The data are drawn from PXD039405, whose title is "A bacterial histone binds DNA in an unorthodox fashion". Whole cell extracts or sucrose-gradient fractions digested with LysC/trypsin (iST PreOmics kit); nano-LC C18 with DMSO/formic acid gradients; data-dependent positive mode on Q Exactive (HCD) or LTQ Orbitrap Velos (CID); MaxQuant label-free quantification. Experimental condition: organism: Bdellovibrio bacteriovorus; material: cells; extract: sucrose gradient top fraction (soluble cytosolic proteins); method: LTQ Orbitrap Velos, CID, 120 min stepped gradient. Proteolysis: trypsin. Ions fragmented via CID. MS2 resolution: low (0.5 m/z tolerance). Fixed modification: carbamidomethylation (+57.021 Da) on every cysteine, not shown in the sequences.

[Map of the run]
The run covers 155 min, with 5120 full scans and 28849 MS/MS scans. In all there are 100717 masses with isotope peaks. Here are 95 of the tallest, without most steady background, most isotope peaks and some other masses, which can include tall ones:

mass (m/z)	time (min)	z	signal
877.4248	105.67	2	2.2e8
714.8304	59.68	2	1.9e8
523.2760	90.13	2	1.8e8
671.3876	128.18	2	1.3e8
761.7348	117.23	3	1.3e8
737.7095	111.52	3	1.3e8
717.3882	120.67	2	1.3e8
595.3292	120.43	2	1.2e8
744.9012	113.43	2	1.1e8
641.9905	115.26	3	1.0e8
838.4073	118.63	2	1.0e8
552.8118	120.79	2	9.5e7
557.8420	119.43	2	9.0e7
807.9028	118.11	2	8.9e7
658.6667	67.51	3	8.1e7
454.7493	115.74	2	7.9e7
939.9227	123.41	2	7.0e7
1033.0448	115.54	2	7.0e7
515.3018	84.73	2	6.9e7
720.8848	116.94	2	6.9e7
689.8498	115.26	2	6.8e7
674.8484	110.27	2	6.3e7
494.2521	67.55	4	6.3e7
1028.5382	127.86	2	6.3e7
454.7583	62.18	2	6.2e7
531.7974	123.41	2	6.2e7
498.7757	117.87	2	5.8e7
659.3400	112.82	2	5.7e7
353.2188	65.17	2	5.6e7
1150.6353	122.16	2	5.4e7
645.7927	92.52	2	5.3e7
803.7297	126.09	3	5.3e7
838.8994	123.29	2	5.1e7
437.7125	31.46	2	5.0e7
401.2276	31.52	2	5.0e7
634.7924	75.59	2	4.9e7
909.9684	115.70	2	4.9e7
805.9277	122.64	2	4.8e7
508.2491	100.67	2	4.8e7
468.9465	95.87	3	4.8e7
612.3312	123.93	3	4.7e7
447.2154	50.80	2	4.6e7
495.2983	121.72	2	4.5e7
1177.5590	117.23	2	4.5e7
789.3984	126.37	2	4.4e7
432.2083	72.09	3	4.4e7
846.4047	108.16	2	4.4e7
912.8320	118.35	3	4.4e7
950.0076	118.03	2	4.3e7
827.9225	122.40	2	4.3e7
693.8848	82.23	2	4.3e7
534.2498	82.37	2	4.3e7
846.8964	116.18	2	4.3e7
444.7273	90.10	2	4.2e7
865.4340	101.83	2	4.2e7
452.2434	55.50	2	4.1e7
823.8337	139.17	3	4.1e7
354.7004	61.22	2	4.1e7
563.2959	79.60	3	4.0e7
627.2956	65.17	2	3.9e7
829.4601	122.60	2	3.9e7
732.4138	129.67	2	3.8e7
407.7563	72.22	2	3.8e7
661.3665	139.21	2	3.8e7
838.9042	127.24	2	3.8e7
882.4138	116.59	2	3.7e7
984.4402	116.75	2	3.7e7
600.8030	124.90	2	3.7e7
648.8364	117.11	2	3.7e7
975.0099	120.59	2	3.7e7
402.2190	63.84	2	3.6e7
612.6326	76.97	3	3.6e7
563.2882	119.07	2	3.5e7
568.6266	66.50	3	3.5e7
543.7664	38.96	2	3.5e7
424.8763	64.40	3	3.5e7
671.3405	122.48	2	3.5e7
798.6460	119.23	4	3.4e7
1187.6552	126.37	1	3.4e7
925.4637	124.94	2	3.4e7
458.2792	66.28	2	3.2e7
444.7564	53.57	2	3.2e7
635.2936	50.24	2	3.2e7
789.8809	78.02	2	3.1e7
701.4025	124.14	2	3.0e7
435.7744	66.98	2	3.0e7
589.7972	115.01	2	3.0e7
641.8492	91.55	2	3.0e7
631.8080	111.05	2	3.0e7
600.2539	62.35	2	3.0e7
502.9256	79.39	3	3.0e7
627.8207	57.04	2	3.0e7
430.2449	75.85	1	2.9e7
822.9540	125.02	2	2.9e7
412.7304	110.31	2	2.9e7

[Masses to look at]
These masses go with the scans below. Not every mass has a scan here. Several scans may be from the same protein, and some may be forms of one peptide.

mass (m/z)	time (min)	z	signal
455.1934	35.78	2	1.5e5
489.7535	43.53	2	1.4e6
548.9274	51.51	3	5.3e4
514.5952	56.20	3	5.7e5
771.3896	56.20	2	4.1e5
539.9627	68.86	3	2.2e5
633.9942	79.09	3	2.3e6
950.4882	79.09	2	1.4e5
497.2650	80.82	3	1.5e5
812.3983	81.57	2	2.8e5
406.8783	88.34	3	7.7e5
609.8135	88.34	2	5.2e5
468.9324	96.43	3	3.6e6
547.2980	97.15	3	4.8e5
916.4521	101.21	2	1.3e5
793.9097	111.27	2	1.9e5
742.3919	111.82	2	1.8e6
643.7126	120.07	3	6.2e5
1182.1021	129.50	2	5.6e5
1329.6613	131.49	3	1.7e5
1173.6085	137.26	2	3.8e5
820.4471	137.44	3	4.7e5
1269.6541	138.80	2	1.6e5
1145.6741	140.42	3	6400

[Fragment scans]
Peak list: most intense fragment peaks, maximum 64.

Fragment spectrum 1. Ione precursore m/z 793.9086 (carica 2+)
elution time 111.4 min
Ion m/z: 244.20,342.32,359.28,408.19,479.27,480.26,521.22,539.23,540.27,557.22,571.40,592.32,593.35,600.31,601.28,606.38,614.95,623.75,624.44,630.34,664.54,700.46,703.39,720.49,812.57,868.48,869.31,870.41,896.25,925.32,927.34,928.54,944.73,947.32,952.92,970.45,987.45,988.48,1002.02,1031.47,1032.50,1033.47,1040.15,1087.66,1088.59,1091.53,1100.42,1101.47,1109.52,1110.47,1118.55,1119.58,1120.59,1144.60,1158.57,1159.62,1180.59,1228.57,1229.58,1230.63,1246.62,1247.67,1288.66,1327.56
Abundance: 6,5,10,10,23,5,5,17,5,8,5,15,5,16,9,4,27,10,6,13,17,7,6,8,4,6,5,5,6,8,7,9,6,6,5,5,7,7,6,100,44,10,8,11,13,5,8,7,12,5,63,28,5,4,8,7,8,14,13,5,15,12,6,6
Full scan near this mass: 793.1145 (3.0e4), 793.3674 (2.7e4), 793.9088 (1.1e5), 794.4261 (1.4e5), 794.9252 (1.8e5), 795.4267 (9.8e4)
First choice: SLVEACDIVLQDPK
Probability: 90%
Source protein: Aspartate ammonia-lyase (aspA, Q6MJC4)
Ion assignments:
600.31 y5
1228.57 b11
1229.58 b11 isotope
1087.66 y9
359.28 y3
1158.57 y10
1100.42 b10
987.45 b9
1159.62 y10 isotope
1101.47 b10 isotope
244.20 y2
870.41 b8-H2O
970.45 b9-NH3
812.57 y7

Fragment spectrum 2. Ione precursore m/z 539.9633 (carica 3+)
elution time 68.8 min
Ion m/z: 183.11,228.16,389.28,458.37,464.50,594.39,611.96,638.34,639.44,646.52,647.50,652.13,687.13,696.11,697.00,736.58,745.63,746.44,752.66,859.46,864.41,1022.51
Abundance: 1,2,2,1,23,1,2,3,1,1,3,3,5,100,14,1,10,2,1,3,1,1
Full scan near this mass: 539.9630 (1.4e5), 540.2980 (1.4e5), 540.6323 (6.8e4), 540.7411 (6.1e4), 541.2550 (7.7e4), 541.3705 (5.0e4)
First choice: KVPAEAYYGIHTLR
Probability: 99%
Source protein: Aspartate ammonia-lyase (aspA, Q6MJC4)
Ion assignments:
696.11 y12^2+
464.50 y12^3+
745.63 y13^2+
687.13 y12-H2O^2+
647.50 y11^2+
638.34 y11-H2O^2+
859.46 y7
611.96 y10^2+
389.28 y3
228.16 b2
1022.51 y8

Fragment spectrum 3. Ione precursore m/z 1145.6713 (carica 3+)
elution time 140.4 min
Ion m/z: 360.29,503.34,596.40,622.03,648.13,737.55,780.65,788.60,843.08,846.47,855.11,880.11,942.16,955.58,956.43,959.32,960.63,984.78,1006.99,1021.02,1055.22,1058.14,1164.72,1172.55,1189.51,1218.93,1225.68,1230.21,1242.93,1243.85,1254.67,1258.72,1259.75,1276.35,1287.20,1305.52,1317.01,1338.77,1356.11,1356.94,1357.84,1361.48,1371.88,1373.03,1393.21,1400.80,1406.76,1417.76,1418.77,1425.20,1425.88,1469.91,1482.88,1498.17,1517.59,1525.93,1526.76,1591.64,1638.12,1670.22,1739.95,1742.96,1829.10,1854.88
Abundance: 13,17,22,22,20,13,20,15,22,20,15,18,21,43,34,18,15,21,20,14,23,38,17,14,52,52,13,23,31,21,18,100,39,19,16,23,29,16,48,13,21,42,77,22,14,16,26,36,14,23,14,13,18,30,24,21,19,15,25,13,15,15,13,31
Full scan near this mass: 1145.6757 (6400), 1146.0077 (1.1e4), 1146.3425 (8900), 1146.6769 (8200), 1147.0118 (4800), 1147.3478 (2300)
First choice: unknown

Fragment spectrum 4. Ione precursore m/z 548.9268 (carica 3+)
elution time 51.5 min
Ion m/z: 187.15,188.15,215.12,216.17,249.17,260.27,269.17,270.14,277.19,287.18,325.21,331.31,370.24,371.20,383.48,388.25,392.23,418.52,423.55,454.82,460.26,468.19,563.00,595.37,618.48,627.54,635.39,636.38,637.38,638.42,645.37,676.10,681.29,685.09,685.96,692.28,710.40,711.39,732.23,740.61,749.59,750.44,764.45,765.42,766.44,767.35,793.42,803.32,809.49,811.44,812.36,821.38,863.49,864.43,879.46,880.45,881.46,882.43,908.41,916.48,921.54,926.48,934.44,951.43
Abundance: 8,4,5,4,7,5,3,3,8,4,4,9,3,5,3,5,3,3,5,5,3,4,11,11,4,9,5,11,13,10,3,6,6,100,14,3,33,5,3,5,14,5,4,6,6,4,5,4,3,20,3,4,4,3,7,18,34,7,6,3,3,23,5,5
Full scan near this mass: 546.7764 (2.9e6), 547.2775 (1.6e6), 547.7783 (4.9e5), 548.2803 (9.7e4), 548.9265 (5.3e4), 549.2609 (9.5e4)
First choice: not identified

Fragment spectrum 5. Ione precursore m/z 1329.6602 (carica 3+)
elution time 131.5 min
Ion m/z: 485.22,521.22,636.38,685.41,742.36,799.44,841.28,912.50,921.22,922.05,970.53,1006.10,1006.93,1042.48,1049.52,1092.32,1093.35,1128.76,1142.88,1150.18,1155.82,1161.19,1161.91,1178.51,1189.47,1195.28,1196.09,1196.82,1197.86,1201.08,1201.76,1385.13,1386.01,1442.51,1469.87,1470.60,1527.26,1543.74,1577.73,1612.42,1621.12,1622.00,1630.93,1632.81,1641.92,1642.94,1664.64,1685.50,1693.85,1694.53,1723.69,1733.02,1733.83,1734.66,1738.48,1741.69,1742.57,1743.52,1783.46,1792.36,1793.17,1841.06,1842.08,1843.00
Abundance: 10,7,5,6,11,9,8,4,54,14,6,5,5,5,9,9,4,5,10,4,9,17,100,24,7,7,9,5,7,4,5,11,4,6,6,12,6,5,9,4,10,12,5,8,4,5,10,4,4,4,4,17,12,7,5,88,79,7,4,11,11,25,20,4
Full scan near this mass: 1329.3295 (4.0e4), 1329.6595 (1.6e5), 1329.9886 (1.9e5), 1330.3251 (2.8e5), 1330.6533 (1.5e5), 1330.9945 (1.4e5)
First choice: GLSFTPGSSTNGLTNVVATGDAVPISFAEFHIYDTSGTR
Probability: 99%
Source protein: Lipoprotein (Bd0193, Q6MR99)
Ion assignments:
1741.69 y34^2+
921.22 y16^2+
1841.06 y16
1178.51 y22^2+ or y10-H2O
1842.08 y16 isotope
1792.36 y35^2+
1385.13 y26^2+
1664.64 y32^2+
1621.12 y31^2+
1142.88 y21^2+
799.44 y7
1577.73 y30^2+
1049.52 y9 or b11
1092.32 y20^2+
1632.81 b17
521.22 y5
970.53 y17^2+
1006.10 y18^2+
636.38 y6
1196.82 y10
1201.76 b13-H2O
1630.93 y14
1543.74 y13
912.50 y8

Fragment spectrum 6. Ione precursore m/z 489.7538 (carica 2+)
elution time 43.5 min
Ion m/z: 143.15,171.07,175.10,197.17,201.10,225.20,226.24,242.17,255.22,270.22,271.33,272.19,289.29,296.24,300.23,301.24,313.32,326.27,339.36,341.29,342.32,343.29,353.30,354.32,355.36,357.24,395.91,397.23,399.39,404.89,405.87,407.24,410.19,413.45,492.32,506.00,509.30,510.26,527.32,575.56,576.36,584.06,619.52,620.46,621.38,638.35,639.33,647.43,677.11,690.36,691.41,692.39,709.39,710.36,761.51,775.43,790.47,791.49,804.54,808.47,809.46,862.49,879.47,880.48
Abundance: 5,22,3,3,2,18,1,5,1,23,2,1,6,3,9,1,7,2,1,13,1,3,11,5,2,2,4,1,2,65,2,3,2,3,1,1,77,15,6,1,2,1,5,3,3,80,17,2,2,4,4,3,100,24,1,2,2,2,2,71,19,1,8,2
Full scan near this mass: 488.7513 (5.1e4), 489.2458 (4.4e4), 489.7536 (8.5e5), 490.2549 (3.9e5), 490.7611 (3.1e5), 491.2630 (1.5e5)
First choice: VAVAEGYNR
Probability: 99%
Source protein: Protein translocase subunit SecD (secD, Q6MKZ2)
Ion assignments:
709.39 y6
638.35 y5
509.30 y4
808.47 y7
404.89 y7^2+
710.36 y6 isotope
270.22 b3
171.07 b2
809.46 y7 isotope
639.33 y5 isotope
510.26 y4 isotope
341.29 b4
879.47 y8
313.32 a4
289.29 y2
527.32 b6
242.17 a3
143.15 a2
690.36 b7
621.38 y5-NH3
175.10 y1
880.48 y8 isotope

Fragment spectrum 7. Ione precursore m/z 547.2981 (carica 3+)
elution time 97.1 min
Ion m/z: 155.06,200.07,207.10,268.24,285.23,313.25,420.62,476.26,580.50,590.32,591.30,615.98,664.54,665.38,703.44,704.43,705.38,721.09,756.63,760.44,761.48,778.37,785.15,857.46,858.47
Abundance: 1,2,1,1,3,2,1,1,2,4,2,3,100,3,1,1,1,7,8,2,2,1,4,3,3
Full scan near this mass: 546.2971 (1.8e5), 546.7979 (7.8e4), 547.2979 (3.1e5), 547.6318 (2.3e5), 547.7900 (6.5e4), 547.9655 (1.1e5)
First choice: AGALPASLEQLEERR
Probability: 90%
Source protein: Protein translocase subunit SecD (secD, Q6MKZ2)
Ion assignments:
664.54 y11^2+
756.63 y13^2+
721.09 y12^2+
785.15 y14^2+
615.98 y10^2+
580.50 y9^2+
200.07 b3

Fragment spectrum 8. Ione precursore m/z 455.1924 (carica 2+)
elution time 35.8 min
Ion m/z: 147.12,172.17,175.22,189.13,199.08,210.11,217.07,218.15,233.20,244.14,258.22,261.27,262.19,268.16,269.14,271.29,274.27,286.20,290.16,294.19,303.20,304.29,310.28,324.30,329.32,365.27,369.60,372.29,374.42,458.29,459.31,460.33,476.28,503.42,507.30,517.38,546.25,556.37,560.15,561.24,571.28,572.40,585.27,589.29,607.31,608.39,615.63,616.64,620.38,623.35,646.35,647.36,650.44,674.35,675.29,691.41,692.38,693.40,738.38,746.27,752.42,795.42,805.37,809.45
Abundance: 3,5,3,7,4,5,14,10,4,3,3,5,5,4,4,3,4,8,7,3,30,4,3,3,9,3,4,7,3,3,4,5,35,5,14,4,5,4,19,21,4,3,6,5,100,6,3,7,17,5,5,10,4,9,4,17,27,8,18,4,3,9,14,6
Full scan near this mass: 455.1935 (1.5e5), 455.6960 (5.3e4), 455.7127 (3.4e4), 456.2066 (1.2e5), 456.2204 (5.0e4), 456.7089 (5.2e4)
First choice: NGMMEEAK
Probability: 99%
Source protein: Protein translocase subunit SecD (secD, Q6MKZ2)
Ion assignments:
607.31 y5
476.28 y4
303.20 b3
692.38 b6
738.38 y6
218.15 y2
674.35 b6-H2O
795.42 y7
329.32 y3-H2O
693.40 b6 isotope
286.20 b3-NH3
608.39 y5 isotope
546.25 b5-NH3
589.29 y5-H2O
172.17 b2
746.27 b7-NH3
458.29 y4-H2O
147.12 y1

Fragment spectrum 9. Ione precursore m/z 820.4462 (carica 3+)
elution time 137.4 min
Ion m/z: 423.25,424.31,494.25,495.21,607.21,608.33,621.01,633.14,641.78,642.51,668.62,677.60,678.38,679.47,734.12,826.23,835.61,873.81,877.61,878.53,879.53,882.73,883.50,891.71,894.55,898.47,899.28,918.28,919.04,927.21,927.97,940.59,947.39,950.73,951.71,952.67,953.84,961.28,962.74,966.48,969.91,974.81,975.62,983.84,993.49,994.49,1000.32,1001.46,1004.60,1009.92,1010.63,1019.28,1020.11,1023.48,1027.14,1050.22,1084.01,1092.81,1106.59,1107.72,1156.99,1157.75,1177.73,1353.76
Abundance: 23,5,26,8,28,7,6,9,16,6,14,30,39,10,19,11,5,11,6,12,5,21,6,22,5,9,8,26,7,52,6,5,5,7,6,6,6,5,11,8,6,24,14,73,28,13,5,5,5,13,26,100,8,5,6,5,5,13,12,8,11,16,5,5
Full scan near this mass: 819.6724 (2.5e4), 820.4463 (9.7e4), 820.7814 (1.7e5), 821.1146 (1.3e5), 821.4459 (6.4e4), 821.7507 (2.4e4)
First choice: VALYEHLNGTLAALDSLALAFEK
Probability: 99%
Source protein: Aspartate ammonia-lyase (aspA, Q6MJC4)
Ion assignments:
1019.28 b20^2+
983.84 b19^2+
927.21 b18^2+
678.38 y6
677.60 b13^2+
607.21 y5
993.49 y9
494.25 y4
423.25 y3
891.71 b17^2+
734.12 b14^2+
641.78 b12^2+
994.49 y9 isotope
1092.81 b21^2+
878.53 y8
1106.59 y10
1156.99 b22^2+
873.81 y17^2+
679.47 y6 isotope
1107.72 y10 isotope
495.21 y4 isotope
608.33 y5 isotope
1177.73 y11
424.31 y3 isotope
1353.76 b13
940.59 b8
879.53 y8 isotope

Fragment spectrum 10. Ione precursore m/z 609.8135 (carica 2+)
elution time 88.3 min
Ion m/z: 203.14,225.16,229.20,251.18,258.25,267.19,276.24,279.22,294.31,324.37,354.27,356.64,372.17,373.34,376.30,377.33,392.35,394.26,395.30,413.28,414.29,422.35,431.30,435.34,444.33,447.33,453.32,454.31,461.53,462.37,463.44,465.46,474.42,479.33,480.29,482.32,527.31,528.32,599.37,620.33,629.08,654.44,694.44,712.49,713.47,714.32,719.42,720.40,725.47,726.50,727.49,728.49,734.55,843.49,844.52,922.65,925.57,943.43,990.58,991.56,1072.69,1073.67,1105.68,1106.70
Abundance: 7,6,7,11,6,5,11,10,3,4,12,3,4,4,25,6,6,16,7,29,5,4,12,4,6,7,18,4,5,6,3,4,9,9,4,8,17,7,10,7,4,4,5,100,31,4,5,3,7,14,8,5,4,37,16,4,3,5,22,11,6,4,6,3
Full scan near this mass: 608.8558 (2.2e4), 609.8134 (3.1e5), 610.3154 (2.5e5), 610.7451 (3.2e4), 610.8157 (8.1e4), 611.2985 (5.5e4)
First choice: LDFMIVSHEK
Probability: 99%
Source protein: Protein translocase subunit SecD (secD, Q6MKZ2)
Ion assignments:
712.49 y6
843.49 y7
713.47 y6 isotope
413.28 y3
376.30 b3
990.58 y8
844.52 y7 isotope
991.56 y8 isotope
276.24 y2
599.37 y5
479.33 a4
482.32 y4-H2O
620.33 b5
229.20 b2
1072.69 b9
377.33 b3 isotope
258.25 y2-H2O
1105.68 y9
943.43 b8
719.42 b6
414.29 y3 isotope
694.44 y6-H2O
422.35 y7^2+
1073.67 b9 isotope
925.57 b8-H2O
1106.70 y9 isotope

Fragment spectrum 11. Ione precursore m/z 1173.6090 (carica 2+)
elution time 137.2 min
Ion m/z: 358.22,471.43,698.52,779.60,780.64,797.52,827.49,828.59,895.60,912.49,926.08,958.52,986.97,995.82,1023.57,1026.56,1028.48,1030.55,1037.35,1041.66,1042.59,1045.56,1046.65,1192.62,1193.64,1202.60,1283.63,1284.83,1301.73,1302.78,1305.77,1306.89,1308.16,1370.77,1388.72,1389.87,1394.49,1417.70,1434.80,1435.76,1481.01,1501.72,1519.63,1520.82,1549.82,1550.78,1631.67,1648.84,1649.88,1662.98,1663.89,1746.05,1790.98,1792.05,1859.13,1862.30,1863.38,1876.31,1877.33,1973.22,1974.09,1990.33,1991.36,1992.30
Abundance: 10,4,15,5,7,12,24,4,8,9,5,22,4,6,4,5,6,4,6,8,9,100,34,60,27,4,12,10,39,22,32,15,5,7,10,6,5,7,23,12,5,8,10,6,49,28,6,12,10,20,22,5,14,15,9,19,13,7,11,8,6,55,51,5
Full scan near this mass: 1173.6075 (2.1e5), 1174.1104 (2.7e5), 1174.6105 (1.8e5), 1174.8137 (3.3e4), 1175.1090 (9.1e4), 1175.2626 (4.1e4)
First choice: GVVTQAQLDELFSMENLLNPK
Probability: 99%
Source protein: Aspartate ammonia-lyase (aspA, Q6MJC4)
Ion assignments:
1045.56 y9
1192.62 y10
1549.82 y13
1301.73 b12
1046.65 y9 isotope
1305.77 y11
1550.78 y13 isotope
1193.64 y10 isotope
827.49 y7
1434.80 y12
958.52 y8
1663.89 y14 isotope
1302.78 b12 isotope
1662.98 y14
1306.89 y11 isotope
1792.05 y15 isotope
698.52 y6
1790.98 y15
1435.76 y12 isotope
797.52 b8
1648.84 b15
1283.63 b12-H2O
1388.72 b13
358.22 y3
1649.88 b15 isotope
912.49 b9
895.60 b9-NH3
1501.72 b14-H2O
1041.66 b10
780.64 b8-NH3
1417.70 y12-NH3
1370.77 b13-H2O
1389.87 b13 isotope
995.82 y17^2+
1028.48 y9-NH3
779.60 b8-H2O
828.59 y7 isotope
1023.57 b10-H2O
471.43 y4

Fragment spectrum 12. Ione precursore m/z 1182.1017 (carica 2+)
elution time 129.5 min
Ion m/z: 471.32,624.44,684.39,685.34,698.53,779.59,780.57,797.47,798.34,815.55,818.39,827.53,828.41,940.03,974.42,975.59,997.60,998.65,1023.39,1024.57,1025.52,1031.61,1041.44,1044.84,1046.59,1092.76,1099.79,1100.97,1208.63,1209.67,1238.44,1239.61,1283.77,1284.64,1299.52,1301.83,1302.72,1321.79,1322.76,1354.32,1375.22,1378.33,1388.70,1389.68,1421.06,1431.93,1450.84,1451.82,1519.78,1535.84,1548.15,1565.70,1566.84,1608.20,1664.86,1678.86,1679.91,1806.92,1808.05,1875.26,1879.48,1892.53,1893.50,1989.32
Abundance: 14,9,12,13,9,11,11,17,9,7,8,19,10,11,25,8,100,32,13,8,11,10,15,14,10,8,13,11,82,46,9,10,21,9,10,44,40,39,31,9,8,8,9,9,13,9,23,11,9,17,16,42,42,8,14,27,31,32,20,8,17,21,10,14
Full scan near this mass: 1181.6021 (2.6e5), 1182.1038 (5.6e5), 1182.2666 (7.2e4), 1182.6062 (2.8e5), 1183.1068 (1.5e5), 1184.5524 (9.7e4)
First choice: GVVTQAQLDELFSM[+15.9949]ENLLNPK via the M+1 peak
Probability: 98%
Source protein: Aspartate ammonia-lyase (aspA, Q6MJC4)
Ion assignments:
1208.63 y10
1209.67 y10 isotope
1301.83 b12
1566.84 y13 isotope
1565.70 y13
1302.72 b12 isotope
1321.79 y11
1806.92 y15
1679.91 y14 isotope
1322.76 y11 isotope
1678.86 y14
974.42 y8
1450.84 y12
1283.77 b12-H2O
1808.05 y15 isotope
827.53 y7
797.47 b8
1535.84 b14
1041.44 b10
1664.86 b15
471.32 y4
684.39 b7
780.57 b8-NH3
1451.82 y12 isotope
779.59 b8-H2O
828.41 y7 isotope
698.53 y6
798.34 b8 isotope
1388.70 b13
1389.68 b13 isotope
975.59 y8 isotope

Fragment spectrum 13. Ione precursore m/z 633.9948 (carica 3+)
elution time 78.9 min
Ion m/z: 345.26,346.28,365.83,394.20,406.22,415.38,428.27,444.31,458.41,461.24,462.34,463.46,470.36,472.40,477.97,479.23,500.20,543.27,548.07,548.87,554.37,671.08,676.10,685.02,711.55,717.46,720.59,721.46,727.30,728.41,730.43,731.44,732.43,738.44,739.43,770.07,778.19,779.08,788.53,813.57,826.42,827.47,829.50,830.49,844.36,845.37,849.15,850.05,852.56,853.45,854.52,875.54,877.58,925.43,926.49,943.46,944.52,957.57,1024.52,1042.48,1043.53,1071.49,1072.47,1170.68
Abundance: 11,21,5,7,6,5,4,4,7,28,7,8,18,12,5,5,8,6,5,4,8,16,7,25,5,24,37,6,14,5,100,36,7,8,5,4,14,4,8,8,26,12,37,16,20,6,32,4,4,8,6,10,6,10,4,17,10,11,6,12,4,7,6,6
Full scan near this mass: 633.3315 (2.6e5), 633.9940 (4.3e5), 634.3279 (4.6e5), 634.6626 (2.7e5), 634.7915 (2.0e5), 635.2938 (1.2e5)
First choice: SEKPESGEVQVVVADAAGK
Probability: 99%
Source protein: Protein translocase subunit SecD (secD, Q6MKZ2)
Ion assignments:
730.43 y8
829.50 y9
720.59 b14^2+
731.44 y8 isotope
849.15 b17^2+
461.24 y5
826.42 b8-H2O
685.02 b13^2+
346.28 y4
844.36 b8
470.36 y10-H2O^2+
943.46 b9
830.49 y9 isotope
778.19 b15^2+ or y16^2+
472.40 b9^2+
827.47 b8-H2O isotope
957.57 y10
345.26 b3
944.52 b9 isotope
925.43 b9-H2O
813.57 b16^2+
1071.49 b10
462.34 y5 isotope
543.27 a5
845.37 b8 isotope
877.58 b18^2+
1072.47 b10 isotope
1170.68 b11
415.38 y9^2+
479.23 y10^2+
365.83 y8^2+
926.49 b9-H2O isotope

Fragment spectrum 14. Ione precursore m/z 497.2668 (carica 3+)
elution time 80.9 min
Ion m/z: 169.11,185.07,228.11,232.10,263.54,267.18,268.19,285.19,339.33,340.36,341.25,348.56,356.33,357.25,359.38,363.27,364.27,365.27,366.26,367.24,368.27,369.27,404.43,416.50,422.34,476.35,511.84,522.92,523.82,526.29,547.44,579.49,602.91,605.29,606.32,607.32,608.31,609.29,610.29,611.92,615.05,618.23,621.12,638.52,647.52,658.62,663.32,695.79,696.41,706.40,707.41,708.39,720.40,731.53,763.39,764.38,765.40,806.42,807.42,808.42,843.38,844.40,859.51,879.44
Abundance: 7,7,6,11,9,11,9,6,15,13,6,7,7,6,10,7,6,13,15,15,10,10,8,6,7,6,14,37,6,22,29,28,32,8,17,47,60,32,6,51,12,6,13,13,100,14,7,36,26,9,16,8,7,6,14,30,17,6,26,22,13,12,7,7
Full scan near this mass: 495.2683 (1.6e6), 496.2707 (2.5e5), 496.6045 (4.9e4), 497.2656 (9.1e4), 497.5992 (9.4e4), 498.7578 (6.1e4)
Relative to scan 2, the neutral mass is about 128.09 Da lighter. The peaks in common include that scan's y7, y10^2+, y11^2+ and y12^2+.
First choice: VPAEAYYGIHTLR
Probability: 99%
Source protein: Aspartate ammonia-lyase (aspA, Q6MJC4)
Ion assignments:
647.52 y11^2+
611.92 y10^2+
695.79 y12^2+
602.91 y10-H2O^2+
547.44 y9^2+
696.41 y6
526.29 y4
658.62 b12^2+
511.84 y8^2+
169.11 a2
859.51 y7

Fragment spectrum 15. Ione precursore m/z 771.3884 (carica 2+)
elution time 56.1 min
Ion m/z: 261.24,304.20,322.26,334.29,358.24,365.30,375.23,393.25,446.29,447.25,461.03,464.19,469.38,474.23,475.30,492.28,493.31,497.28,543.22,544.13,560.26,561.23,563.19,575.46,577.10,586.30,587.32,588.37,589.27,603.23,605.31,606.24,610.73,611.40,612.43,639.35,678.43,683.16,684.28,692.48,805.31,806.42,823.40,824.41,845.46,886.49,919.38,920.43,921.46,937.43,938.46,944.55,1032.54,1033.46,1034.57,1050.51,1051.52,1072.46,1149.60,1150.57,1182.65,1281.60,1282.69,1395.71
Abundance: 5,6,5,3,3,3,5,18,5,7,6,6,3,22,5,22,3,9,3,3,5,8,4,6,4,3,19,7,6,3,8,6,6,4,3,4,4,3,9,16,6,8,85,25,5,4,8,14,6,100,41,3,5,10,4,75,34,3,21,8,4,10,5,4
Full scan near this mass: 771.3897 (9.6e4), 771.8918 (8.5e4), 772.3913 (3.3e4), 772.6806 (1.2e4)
First choice: GTYAVINPNDHVNK
Probability: 99%
Source protein: Aspartate ammonia-lyase (aspA, Q6MJC4)
Ion assignments:
937.43 y8
823.40 y7
1050.51 y9
938.46 y8 isotope
1051.52 y9 isotope
824.41 y7 isotope
474.23 b5-H2O
492.28 b5
1149.60 y10
587.32 b6-H2O
393.25 b4
692.48 y12^2+
920.43 y8-NH3
1033.46 y9-NH3
1281.60 b12
497.28 y4
605.31 b6
1150.57 y10 isotope
806.42 y7-NH3
919.38 y8-H2O
588.37 b6-H2O isotope
575.46 y10^2+
805.31 y7-H2O
304.20 b3-H2O
464.19 a5
921.46 y8-NH3 isotope
475.30 b5-H2O isotope
1032.54 y9-H2O
1282.69 b12 isotope
375.23 b4-H2O
261.24 y2
322.26 b3
1182.65 b11
1395.71 b13
1034.57 y9-NH3 isotope
493.31 b5 isotope
365.30 a4
469.38 y8^2+

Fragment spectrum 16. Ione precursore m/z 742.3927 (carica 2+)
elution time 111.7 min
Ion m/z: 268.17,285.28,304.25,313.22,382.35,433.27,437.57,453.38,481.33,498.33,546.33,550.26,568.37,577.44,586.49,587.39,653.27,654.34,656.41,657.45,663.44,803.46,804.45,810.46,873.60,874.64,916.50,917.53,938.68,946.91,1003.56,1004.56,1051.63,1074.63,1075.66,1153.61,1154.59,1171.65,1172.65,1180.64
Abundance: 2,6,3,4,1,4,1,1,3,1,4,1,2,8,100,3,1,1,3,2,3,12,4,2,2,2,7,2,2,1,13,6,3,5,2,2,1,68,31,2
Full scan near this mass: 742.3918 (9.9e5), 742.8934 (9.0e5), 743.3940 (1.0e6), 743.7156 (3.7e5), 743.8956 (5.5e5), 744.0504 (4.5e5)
First choice: AGALPASLEQLEER
Probability: 99%
Source protein: Protein translocase subunit SecD (secD, Q6MKZ2)
Ion assignments:
586.49 y10^2+
1171.65 y10
1172.65 y10 isotope
1003.56 y8
803.46 y6
577.44 y10-H2O^2+
916.50 y7
285.28 a4
1004.56 y8 isotope
1074.63 y9
313.22 b4
433.27 y3
804.45 y6 isotope
546.33 y4
656.41 y5-H2O
663.44 b8-H2O
1051.63 b11
304.25 y2
481.33 b6
568.37 b7
810.46 b9
1153.61 y10-H2O
917.53 y7 isotope
1180.64 b12
1075.66 y9 isotope

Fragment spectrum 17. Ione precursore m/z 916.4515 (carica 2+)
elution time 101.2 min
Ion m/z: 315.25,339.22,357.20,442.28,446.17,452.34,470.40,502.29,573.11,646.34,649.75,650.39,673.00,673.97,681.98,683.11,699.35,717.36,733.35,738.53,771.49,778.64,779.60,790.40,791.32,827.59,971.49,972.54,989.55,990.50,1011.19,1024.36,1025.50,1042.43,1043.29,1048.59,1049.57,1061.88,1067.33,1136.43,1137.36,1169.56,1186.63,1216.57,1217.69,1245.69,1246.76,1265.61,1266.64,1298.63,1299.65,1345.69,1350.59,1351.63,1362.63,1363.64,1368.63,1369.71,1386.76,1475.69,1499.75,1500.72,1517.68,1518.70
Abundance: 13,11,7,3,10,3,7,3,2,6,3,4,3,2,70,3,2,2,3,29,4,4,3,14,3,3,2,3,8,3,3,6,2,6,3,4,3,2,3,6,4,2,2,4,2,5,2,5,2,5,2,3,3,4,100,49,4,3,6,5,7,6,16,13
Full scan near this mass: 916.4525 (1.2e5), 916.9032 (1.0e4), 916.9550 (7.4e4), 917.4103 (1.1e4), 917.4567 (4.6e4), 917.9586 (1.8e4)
First choice: EINLPEM[+15.9949]QAGSSIMPAK
Probability: 99%
Source protein: Aspartate ammonia-lyase (aspA, Q6MJC4)
Ion assignments:
1362.63 y13
681.98 y13^2+
1363.64 y13 isotope
738.53 y14^2+
1517.68 b14
790.40 y8
315.25 y3
1518.70 b14 isotope
339.22 b3-H2O
446.17 y4
989.55 y10
1499.75 b14-H2O
357.20 b3
470.40 b4
1386.76 b13
1042.43 b9
646.34 y6
1265.61 y12
1475.69 y14
1368.63 b13-H2O
791.32 y8 isotope
990.50 y10 isotope
1345.69 y13-NH3
972.54 y10-NH3
1043.29 b9 isotope
733.35 y7
442.28 a4
452.34 b4-H2O
1186.63 b11
1169.56 b11-NH3
1266.64 y12 isotope

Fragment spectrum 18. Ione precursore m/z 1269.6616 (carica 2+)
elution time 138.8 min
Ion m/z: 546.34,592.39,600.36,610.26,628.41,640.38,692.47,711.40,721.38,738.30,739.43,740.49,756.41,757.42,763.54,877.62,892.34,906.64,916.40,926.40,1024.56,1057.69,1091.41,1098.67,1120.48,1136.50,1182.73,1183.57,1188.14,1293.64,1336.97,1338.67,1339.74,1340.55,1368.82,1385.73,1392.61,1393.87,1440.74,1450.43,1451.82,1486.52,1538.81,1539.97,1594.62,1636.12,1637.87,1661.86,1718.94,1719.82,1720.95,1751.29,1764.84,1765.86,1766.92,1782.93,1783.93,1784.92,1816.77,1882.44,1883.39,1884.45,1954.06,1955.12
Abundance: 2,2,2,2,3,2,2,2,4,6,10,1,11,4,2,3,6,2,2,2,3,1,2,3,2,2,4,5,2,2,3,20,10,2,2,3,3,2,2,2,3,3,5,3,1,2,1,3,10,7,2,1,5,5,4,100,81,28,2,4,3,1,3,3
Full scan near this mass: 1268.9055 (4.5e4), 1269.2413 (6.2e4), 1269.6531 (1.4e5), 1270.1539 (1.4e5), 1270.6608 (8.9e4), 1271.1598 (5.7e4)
First choice: TQLQDAVPM[+15.9949]SLGQEFNAFATLLK
Probability: 90%
Source protein: Aspartate ammonia-lyase (aspA, Q6MJC4)
Ion assignments:
1782.93 y16
1783.93 y16 isotope
1338.67 y12
756.41 b7
1339.74 y12 isotope
739.43 b7-NH3
738.30 b7-H2O
1538.81 y14
1183.57 b11-NH3
1764.84 y16-H2O
757.42 b7 isotope
1182.73 b11-H2O
1024.56 y9
1098.67 y20^2+
1539.97 y14 isotope
1451.82 y13
1661.86 b15
1385.73 b13
877.62 y8
763.54 y7
1136.50 y10-NH3
692.47 y6
740.49 b7-NH3 isotope

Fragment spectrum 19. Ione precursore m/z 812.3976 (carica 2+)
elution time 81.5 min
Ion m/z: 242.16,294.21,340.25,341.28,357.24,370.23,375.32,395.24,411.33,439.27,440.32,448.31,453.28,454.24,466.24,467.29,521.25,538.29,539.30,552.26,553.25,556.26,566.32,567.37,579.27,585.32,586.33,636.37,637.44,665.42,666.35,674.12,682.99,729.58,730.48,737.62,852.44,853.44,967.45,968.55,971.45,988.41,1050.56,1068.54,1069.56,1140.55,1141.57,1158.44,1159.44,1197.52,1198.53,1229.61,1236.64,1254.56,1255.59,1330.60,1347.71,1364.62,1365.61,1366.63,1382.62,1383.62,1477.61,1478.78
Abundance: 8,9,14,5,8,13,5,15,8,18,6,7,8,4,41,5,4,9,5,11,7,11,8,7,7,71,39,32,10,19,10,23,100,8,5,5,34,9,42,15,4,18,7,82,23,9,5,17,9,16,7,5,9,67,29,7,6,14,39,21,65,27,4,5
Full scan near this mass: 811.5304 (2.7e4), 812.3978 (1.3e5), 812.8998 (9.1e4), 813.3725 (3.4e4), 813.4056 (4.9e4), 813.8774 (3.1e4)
First choice: IQQGETDTDGIATFK
Probability: 99%
Source protein: Lipoprotein (Bd0193, Q6MR99)
Ion assignments:
682.99 y13-H2O^2+
1068.54 y10
1254.56 y12
1382.62 y13
967.45 y9
466.24 y4
1365.61 y13-NH3
852.44 y8
636.37 y6
1255.59 y12 isotope
1383.62 y13 isotope
1069.56 y10 isotope
1366.63 y13-NH3 isotope
988.41 b9
1158.44 b11
1197.52 y11
395.24 y3
968.55 y9 isotope
1364.62 y13-H2O
370.23 b3
556.26 b5
637.44 y6 isotope
1159.44 b11 isotope
294.21 y2
1140.55 b11-H2O
1236.64 y12-H2O
538.29 b5-H2O
853.44 y8 isotope
242.16 b2
1330.60 b13
579.27 y5
448.31 y4-H2O
1050.56 y10-H2O
1198.53 y11 isotope
1229.61 b12
467.29 y4 isotope
1478.78 b14 isotope
1477.61 b14
971.45 b9-NH3

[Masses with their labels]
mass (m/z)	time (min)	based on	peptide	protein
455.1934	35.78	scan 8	NGMMEEAK	secD
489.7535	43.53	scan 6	VAVAEGYNR	secD
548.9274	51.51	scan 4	unassigned	-
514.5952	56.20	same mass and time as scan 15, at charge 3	GTYAVINPNDHVNK	aspA
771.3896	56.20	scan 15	GTYAVINPNDHVNK	aspA
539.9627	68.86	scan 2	KVPAEAYYGIHTLR	aspA
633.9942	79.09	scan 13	SEKPESGEVQVVVADAAGK	secD
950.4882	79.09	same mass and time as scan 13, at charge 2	SEKPESGEVQVVVADAAGK	secD
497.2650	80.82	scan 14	VPAEAYYGIHTLR	aspA
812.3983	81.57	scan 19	IQQGETDTDGIATFK	Lipoprotein (Q6MR99)
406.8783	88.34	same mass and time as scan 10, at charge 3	LDFMIVSHEK	secD
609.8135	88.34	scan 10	LDFMIVSHEK	secD
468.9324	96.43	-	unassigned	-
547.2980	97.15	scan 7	AGALPASLEQLEERR	secD
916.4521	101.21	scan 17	EINLPEM[+15.9949]QAGSSIMPAK	aspA
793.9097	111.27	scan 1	SLVEACDIVLQDPK	aspA
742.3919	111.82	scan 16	AGALPASLEQLEER	secD
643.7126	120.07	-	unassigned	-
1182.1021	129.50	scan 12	GVVTQAQLDELFSM[+15.9949]ENLLNPK via the M+1 peak	aspA
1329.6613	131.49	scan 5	GLSFTPGSSTNGLTNVVATGDAVPISFAEFHIYDTSGTR	Lipoprotein (Q6MR99)
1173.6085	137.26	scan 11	GVVTQAQLDELFSMENLLNPK	aspA
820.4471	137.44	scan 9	VALYEHLNGTLAALDSLALAFEK	aspA
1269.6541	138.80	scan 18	TQLQDAVPM[+15.9949]SLGQEFNAFATLLK	aspA
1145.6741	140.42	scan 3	unassigned	-

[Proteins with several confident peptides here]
- Scans 1, 2, 9, 11, 12, 14, 15, 17 and 18: 8 peptides of Aspartate ammonia-lyase (aspA, Q6MJC4). These scans cover residues 19-32, 78-91, 131-144, 158-180, 194-216, 315-331 and 450-470 of its 476 residues.
- Scans 5 and 19: 2 peptides of Lipoprotein (Bd0193, Q6MR99). These scans cover residues 68-121 of its 654 residues.
- Scans 6, 7, 8, 10, 13 and 16: 6 peptides of Protein translocase subunit SecD (secD, Q6MKZ2). These scans cover residues 90-108, 202-211, 361-368, 376-390 and 489-497 of its 564 residues.